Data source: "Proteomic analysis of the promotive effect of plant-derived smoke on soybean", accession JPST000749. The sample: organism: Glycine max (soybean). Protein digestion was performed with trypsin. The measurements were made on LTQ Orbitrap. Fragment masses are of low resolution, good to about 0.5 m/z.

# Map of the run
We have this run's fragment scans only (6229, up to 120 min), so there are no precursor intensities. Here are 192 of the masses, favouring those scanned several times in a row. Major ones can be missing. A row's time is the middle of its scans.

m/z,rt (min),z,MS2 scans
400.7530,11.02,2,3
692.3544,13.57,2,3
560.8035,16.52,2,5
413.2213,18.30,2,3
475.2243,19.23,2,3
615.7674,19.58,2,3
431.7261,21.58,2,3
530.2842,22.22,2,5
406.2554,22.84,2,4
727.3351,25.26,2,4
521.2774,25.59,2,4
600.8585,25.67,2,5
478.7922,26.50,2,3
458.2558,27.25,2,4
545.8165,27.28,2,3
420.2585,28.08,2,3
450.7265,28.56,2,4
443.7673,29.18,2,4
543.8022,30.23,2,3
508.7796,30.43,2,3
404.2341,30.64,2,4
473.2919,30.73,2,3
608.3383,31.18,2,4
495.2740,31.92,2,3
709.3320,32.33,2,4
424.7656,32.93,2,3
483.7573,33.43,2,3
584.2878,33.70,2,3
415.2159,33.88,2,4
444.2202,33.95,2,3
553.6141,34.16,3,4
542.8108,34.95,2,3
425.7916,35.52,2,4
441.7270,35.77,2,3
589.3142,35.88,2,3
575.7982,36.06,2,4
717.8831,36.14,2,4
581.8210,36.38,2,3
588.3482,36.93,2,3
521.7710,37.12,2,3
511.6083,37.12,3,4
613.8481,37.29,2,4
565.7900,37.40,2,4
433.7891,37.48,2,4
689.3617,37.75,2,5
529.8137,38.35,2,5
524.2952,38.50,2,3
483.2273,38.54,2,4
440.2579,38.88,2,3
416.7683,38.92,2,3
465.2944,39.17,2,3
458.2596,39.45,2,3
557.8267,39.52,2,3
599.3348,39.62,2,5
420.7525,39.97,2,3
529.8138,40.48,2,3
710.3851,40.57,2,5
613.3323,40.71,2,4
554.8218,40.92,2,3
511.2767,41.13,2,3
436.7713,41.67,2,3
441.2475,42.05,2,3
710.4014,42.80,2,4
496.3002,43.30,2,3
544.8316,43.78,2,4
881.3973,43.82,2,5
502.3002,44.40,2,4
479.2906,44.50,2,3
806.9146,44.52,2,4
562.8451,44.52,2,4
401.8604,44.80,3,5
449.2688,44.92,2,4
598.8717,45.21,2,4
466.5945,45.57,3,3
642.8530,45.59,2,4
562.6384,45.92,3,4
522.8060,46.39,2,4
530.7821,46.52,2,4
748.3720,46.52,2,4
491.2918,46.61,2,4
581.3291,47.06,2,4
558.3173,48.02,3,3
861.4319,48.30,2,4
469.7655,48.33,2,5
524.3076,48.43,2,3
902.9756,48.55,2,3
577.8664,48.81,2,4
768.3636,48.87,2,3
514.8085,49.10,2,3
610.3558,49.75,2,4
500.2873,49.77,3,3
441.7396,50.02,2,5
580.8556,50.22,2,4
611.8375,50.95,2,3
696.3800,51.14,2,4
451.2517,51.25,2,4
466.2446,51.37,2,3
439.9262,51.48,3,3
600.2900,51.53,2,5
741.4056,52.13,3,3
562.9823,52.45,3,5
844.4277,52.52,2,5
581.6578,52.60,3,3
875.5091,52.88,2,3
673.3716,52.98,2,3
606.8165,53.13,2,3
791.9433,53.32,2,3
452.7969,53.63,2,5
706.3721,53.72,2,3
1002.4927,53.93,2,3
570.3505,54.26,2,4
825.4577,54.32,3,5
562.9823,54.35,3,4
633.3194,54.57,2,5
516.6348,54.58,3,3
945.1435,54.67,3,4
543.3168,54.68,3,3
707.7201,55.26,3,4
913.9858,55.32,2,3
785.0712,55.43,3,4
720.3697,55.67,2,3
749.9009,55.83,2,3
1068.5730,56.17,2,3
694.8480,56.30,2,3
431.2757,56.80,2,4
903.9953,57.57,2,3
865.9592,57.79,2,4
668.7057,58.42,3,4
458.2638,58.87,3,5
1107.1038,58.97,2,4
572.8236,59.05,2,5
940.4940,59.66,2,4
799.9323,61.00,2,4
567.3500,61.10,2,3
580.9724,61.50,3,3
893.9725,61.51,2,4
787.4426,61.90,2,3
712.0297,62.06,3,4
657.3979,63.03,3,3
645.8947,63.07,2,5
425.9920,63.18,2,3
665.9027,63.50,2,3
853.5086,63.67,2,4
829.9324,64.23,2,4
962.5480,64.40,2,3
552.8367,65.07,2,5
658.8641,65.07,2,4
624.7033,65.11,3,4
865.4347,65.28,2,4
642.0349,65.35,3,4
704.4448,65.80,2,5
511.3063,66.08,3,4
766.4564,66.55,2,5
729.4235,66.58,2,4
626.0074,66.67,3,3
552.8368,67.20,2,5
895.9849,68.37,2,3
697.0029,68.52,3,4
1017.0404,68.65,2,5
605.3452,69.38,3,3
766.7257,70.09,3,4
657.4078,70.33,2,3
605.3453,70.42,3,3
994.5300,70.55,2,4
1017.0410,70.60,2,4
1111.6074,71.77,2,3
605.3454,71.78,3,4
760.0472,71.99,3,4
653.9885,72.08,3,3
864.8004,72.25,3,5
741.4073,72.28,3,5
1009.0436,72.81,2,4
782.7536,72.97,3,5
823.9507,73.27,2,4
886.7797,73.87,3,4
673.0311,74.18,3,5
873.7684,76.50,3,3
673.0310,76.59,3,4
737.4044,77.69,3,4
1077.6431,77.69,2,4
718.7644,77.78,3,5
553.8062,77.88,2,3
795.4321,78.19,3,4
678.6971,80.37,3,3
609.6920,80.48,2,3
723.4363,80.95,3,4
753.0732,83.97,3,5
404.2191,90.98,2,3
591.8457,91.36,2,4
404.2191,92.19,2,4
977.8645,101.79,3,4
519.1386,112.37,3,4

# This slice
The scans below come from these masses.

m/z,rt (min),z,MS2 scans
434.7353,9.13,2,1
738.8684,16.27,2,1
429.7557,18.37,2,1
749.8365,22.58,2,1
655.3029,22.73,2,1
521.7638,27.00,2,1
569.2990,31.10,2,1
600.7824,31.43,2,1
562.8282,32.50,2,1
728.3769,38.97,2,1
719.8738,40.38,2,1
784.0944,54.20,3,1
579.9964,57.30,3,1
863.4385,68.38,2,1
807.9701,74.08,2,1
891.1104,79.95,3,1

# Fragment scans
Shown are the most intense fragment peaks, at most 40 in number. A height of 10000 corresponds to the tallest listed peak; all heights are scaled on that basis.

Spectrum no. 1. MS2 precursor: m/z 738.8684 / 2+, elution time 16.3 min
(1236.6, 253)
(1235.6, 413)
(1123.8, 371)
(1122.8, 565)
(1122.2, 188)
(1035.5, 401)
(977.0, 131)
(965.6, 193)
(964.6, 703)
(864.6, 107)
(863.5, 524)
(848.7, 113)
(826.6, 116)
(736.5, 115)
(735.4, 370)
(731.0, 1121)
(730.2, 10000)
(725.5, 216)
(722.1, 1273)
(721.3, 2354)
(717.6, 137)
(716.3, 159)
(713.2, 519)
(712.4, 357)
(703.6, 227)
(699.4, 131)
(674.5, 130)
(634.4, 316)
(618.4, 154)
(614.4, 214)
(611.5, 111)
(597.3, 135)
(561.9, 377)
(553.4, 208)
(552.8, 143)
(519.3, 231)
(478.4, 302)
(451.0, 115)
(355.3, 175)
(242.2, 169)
Identified fragments: y6+ 519.3 | y12++ 561.9 | b6+ 614.4 | y7+ 634.4 | b7-NH3+ 725.5 | p-H2O++ 730.2 | y8+ 735.4 | y8+ iso1 736.5 | y9+ 863.5 | y9+ iso1 864.6 | y10+ 964.6 | y10+ iso1 965.6 | y11+ 1035.5 | y13+ 1235.6 | y13+ iso1 1236.6
Ranking:
1. QLISATQTDGSGNGK 0.99

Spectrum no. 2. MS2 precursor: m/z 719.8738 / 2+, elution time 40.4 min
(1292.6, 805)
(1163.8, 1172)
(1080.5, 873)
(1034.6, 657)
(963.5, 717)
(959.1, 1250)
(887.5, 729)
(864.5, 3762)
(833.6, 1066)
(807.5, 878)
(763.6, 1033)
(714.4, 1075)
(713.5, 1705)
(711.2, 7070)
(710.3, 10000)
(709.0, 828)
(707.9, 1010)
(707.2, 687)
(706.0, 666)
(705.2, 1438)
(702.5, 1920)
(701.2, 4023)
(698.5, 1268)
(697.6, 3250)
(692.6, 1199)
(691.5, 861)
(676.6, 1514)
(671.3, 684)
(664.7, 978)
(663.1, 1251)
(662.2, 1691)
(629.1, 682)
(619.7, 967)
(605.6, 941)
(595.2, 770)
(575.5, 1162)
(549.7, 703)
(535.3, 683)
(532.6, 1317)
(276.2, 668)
Identified fragments: b2+ 276.2 | b5+ 575.5 | y5+ 619.7 | y6+ 676.6 | b7+ 763.6 | y7+ 807.5 | y8+ 864.5 | y9+ 963.5 | y10+ 1034.6 | b10+ 1080.5 | y11+ 1163.8 | b12+ 1292.6
Ranking:
1. FQEAVGMGPYLVK 0.99

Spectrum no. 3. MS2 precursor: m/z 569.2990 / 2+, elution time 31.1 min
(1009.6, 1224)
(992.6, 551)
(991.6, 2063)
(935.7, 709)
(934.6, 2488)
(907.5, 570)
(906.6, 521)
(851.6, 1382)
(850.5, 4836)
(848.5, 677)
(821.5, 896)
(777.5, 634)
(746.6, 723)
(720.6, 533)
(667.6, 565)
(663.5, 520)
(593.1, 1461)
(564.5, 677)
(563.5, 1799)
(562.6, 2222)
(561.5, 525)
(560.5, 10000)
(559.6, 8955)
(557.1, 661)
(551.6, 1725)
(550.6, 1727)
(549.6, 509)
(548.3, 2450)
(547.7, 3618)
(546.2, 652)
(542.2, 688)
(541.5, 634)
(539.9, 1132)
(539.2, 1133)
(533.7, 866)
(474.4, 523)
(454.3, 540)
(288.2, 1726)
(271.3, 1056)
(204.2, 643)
Identified fragments: y2+ 204.2 | b2-NH3+ 271.3 | b2+ 288.2 | p-H2O++ 560.5 | b5+ 663.5 | b6+ 720.6 | b7+ 821.5 | y8+ 850.5 | y8+ iso1 851.6 | a8+ 906.6 | b8+ 934.6 | b8+ iso1 935.7 | b9+ 991.6 | b9+ iso1 992.6
Ranking:
1. MRPMFGTLGK 0.99

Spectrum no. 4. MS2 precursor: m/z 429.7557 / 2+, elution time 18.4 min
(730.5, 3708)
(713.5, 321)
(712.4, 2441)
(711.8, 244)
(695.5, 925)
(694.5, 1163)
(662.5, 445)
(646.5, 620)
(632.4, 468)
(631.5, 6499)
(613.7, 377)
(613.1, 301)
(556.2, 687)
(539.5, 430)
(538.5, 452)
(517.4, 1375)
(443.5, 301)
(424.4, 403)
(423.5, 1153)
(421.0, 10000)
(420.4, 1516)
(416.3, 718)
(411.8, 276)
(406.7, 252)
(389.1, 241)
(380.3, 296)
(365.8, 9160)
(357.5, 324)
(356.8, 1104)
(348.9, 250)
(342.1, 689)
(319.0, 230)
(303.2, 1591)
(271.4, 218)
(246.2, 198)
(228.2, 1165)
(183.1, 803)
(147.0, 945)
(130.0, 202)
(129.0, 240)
Identified fragments: y1+ 147.0 | b3+ 228.2 | y2+ 246.2 | y3+ 303.2 | b4+ 342.1 | y7-H2O++ 356.8 | y7++ 365.8 | y4+ 416.3 | p-H2O++ 421.0 | y5+ 517.4 | b6-H2O+ 538.5 | y6+ 631.5 | y6+ iso1 632.4 | b8-H2O+ 694.5 | b8+ 712.4 | y7+ 730.5
Ranking:
1. GAVNTLGVK 0.99

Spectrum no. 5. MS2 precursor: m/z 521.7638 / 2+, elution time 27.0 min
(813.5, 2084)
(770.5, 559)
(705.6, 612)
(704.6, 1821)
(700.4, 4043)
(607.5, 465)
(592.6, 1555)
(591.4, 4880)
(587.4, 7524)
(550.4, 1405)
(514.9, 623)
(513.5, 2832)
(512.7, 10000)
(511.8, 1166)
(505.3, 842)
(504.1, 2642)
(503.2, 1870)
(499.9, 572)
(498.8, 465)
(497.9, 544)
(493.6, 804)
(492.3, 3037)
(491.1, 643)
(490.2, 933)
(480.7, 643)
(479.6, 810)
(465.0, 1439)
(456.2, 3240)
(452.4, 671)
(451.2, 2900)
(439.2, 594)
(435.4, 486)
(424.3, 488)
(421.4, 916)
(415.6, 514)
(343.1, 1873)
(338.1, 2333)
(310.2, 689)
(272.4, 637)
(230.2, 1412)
Identified fragments: b2+ 230.2 | y2+ 310.2 | b3+ 343.1 | y3+ 424.3 | b4-NH3+ 439.2 | b4+ 456.2 | p-H2O++ 512.7 | y4+ 587.4 | y5+ 700.4 | y6+ 813.5
Ranking:
1. DNLIYNYK 0.99

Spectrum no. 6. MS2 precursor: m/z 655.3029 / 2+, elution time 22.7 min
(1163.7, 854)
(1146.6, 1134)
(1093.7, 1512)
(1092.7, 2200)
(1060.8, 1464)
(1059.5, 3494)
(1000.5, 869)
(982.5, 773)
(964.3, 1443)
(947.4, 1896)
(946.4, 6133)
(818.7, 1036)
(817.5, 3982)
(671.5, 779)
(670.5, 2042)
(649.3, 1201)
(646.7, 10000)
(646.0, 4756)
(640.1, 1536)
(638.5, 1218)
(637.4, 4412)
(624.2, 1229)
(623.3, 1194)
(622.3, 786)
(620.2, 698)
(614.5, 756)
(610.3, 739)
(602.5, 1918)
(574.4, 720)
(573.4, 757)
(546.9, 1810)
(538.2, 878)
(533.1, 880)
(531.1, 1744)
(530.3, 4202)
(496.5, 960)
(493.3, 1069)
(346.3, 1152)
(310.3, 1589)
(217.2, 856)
Identified fragments: y2+ 310.3 | b3-H2O+ 346.3 | b4+ 493.3 | y4+ 496.5 | y9++ 530.3 | b5-H2O+ 622.3 | b5+ 640.1 | p-H2O++ 646.7 | y6+ 670.5 | y6+ iso1 671.5 | y7+ 817.5 | y8+ 946.4 | y8+ iso1 947.4 | b9-H2O+ 982.5 | b9+ 1000.5 | y9+ 1059.5 | y10+ 1146.6 | b10+ 1163.7
Ranking:
1. YSIEM(ox)SSSVYK 0.99

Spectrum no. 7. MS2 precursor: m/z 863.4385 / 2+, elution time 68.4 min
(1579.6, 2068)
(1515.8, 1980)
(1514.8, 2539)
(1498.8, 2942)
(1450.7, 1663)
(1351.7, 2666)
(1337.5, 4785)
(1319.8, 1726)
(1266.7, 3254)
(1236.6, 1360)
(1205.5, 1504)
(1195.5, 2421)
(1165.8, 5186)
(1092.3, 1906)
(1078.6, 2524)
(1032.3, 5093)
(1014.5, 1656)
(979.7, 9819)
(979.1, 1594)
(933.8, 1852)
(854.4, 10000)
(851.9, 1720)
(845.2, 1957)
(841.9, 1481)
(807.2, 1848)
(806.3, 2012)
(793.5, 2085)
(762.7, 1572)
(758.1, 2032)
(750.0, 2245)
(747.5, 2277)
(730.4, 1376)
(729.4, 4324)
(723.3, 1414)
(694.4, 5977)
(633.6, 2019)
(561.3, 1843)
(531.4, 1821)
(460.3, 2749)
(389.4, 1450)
Identified fragments: y3+ 389.4 | y4+ 460.3 | y5+ 531.4 | b5+ 561.3 | y6+ 694.4 | b7-H2O+ 729.4 | b7+ 747.5 | y14++ 750.0 | y7+ 793.5 | b8-NH3+ 845.2 | p-H2O++ 854.4 | y9+ 979.7 | b10-H2O+ 1014.5 | b10+ 1032.3 | y10+ 1078.6 | y11+ 1165.8 | b11+ 1195.5 | y12+ 1236.6 | b12+ 1266.7 | b13-H2O+ 1319.8 | b13+ 1337.5 | y13+ 1351.7 | b14+ 1450.7 | y14+ 1498.8 | b15+ 1579.6
Ranking:
1. NLFDASVDAVYAALEK 0.99

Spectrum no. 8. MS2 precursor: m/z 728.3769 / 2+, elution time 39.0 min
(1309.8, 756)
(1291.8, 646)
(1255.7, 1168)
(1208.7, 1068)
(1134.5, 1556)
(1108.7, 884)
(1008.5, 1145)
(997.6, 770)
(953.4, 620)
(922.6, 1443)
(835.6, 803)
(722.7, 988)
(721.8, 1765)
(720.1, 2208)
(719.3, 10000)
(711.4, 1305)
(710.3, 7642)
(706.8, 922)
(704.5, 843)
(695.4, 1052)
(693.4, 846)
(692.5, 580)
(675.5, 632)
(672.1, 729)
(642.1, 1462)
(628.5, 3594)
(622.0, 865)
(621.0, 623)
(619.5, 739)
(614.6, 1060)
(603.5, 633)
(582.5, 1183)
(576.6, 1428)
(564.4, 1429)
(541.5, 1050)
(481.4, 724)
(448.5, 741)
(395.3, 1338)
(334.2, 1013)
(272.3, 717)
Identified fragments: y4+ 448.5 | y5+ 576.6 | b5-H2O+ 603.5 | y11-H2O++ 619.5 | y11++ 628.5 | p-H2O++ 719.3 | y8+ 835.6 | y9+ 922.6 | b9+ 1008.5 | y10+ 1108.7 | b11+ 1208.7 | y11+ 1255.7 | b12-H2O+ 1291.8 | b12+ 1309.8
Ranking:
1. TVFWSSTAQSLTK 0.99

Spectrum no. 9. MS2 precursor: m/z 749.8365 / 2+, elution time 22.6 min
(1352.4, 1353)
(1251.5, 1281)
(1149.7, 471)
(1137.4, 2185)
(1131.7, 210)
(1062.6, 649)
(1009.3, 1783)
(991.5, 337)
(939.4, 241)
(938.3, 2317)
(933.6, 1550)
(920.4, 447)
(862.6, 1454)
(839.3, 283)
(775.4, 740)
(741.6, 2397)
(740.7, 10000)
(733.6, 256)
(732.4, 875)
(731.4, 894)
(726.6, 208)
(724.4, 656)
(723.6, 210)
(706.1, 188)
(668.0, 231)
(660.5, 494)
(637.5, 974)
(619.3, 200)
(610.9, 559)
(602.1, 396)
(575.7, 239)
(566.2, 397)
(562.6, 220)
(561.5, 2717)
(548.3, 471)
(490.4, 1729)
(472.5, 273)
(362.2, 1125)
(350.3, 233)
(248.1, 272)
Identified fragments: y2+ 248.1 | b3+ 350.3 | y3+ 362.2 | y4-H2O+ 472.5 | y4+ 490.4 | b5-H2O+ 548.3 | y5+ 561.5 | y5+ iso1 562.6 | b5+ 566.2 | y12++ 610.9 | b6-H2O+ 619.3 | b6+ 637.5 | y6+ 660.5 | b7-H2O+ 706.1 | b7+ 724.4 | p-H2O++ 740.7 | y7+ 775.4 | b8+ 839.3 | y8+ 862.6 | b9-H2O+ 920.4 | y9+ 933.6 | b9+ 938.3 | b9+ iso1 939.4 | b10-H2O+ 991.5 | b10+ 1009.3 | y10+ 1062.6 | y11-H2O+ 1131.7 | b11+ 1137.4 | y11+ 1149.7 | b12+ 1251.5 | b13+ 1352.4
Ranking:
1. DYASEASDVAQNTK 0.99

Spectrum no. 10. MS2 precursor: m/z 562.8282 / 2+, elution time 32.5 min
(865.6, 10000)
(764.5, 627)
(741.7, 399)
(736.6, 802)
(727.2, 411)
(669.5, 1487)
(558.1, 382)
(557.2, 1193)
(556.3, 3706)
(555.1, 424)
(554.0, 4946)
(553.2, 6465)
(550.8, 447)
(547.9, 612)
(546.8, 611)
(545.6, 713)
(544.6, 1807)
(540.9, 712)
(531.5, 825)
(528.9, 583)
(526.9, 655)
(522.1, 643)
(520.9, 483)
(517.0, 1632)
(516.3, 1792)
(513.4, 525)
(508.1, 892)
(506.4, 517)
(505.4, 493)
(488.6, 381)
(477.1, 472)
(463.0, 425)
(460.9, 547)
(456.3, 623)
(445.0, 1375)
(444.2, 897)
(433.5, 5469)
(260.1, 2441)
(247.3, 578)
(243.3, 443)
Identified fragments: b2+ 260.1 | y8++ 433.5 | y4+ 456.3 | y9++ 513.4 | b5+ 556.3 | b5+ iso1 557.2 | b6+ 669.5 | y8+ 865.6
Ranking:
1. VC(cam)PQALPVIK 0.98

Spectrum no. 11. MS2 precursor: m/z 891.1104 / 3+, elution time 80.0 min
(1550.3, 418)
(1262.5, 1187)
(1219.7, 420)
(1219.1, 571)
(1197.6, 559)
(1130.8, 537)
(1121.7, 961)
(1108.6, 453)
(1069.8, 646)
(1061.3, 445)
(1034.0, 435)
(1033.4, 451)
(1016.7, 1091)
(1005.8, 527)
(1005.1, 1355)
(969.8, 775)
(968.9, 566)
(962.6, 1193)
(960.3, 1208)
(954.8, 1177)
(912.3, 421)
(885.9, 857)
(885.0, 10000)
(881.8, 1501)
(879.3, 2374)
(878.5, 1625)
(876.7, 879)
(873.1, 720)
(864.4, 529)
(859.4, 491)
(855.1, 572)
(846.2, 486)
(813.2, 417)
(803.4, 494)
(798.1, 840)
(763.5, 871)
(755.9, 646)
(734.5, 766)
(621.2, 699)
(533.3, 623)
Identified fragments: y5+ 533.3 | b5+ 621.2 | b6+ 734.5 | y7+ 763.5 | b14++ 798.1 | y16-H2O++ 846.2 | y16++ 855.1 | y8-NH3+ 859.4 | y8+ 876.7 | p-H2O+++ 885.0 | b17++ 954.8 | y18-H2O++ 960.3 | b8+ 962.6 | b18++ 1005.1 | y19-H2O++ or b9-NH3+ 1016.7 | b19++ 1069.8 | b23++ 1262.5
Ranking:
1. TDYQLIDIAEDGFLSLLTENGNTK picked at isotope +1 0.90

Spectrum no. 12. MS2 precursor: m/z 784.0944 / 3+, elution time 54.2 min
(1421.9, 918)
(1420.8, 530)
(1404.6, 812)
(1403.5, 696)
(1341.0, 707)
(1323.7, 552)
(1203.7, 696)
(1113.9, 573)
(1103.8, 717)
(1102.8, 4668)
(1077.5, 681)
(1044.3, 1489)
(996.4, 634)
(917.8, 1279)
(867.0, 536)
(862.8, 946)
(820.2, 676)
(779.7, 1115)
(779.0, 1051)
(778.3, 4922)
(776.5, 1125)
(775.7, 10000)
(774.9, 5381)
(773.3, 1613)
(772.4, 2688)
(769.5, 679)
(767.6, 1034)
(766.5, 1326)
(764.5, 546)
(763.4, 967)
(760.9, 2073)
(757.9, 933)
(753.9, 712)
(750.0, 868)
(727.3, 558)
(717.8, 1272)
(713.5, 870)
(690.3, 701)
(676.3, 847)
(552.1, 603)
Identified fragments: b14++ 717.8 | b15++ 760.9 | b8-H2O+ 766.5 | y14-H2O++ 774.9 | p-H2O+++ 778.3 | b19++ 996.4 | b20-H2O++ 1044.3 | b21++ or y10+ 1102.8 | y11+ 1203.7
Ranking:
1. VLLGSVTNYVTTNASC(cam)PITIVK 0.60

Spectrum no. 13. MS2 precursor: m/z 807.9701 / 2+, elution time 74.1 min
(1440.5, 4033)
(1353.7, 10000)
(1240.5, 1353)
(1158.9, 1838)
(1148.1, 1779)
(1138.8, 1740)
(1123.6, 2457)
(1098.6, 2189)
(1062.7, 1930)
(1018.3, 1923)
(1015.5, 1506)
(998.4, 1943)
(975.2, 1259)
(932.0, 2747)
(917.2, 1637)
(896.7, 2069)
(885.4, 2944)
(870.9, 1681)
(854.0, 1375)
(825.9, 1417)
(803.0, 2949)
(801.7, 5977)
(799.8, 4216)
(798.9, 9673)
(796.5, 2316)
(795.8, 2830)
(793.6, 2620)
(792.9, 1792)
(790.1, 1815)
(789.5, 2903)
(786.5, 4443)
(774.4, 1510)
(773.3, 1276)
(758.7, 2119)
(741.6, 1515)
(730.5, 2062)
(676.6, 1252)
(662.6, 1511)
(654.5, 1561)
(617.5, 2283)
Identified fragments: y5+ 617.5 | y6+ 730.5 | b7+ 786.5 | p-H2O++ 798.9 | b8+ 885.4 | b9+ 998.4 | b11+ 1240.5 | b12+ 1353.7 | b13+ 1440.5
Ranking:
1. ETLIDLTVIEILSR 0.95

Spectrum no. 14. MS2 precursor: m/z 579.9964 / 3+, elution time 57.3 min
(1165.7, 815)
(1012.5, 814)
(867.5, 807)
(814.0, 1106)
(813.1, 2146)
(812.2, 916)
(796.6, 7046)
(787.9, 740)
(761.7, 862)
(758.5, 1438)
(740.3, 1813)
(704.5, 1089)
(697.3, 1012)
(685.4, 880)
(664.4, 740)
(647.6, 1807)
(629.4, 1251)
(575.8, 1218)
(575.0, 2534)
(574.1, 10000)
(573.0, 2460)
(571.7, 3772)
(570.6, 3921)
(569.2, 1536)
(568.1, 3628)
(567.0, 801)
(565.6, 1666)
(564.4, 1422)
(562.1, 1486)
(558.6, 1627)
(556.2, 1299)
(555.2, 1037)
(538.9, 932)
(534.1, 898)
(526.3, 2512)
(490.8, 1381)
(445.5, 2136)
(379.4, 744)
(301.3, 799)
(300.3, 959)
Identified fragments: y4+ 445.5 | b10++ 490.8 | y5+ 558.6 | p-H2O+++ 574.1 | y6+ 629.4 | b13++ 647.6 | b14++ 704.5 | b15++ 740.3 | y7+ 758.5 | b8+ or b16++ 796.6 | b9+ 867.5
Ranking:
1. AAKPEIDAAIEALNALK 0.99

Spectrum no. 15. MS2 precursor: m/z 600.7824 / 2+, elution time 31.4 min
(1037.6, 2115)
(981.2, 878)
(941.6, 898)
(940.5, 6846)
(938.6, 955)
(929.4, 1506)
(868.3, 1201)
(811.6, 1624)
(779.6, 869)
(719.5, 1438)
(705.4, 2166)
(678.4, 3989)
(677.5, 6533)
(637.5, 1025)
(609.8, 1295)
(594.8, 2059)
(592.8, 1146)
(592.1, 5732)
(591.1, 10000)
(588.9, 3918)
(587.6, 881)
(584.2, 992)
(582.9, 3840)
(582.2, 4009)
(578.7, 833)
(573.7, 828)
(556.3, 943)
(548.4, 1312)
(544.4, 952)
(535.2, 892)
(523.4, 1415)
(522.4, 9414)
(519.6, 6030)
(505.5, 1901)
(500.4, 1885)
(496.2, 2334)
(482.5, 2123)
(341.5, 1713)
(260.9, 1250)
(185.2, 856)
Identified fragments: b2+ 260.9 | y3+ 496.2 | y8++ 519.6 | b6+ 705.4 | y6+ 811.6 | b7+ 868.3 | y7+ 940.5 | y7+ iso1 941.6 | y8+ 1037.6
Ranking:
1. YPESDIYWK 0.99

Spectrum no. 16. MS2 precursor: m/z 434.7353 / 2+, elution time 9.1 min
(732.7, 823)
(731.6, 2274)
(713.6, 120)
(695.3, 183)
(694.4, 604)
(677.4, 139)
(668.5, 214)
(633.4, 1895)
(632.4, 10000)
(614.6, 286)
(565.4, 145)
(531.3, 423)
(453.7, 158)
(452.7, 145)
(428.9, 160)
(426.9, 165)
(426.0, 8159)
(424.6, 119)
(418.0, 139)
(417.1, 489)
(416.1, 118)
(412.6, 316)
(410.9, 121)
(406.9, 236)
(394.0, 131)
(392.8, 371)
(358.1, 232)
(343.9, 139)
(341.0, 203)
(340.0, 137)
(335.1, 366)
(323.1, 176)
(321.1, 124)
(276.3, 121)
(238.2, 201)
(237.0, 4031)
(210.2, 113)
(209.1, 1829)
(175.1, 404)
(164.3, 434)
Identified fragments: y1+ 175.1 | a2+ 209.1 | b2+ 237.0 | y3+ 417.1 | y3+ iso1 418.0 | p-H2O++ 426.0 | y4+ 531.3 | y5+ 632.4 | y5+ iso1 633.4 | b6+ 694.4 | b6+ iso1 695.3 | y6+ 731.6 | y6+ iso1 732.7
Ranking:
1. HVTNLER 0.99

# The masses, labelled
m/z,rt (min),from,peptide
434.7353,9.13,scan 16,HVTNLER
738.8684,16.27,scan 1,QLISATQTDGSGNGK
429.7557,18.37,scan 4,GAVNTLGVK
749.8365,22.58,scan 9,DYASEASDVAQNTK
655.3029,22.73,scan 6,YSIEM(ox)SSSVYK
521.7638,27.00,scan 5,DNLIYNYK
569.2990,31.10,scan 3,MRPMFGTLGK
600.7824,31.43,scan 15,YPESDIYWK
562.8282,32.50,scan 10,VC(cam)PQALPVIK
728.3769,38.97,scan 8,TVFWSSTAQSLTK
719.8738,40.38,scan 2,FQEAVGMGPYLVK
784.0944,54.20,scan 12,VLLGSVTNYVTTNASC(cam)PITIVK (uncertain)
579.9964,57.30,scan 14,AAKPEIDAAIEALNALK
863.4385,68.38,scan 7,NLFDASVDAVYAALEK
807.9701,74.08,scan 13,ETLIDLTVIEILSR
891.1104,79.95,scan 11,TDYQLIDIAEDGFLSLLTENGNTK picked at isotope +1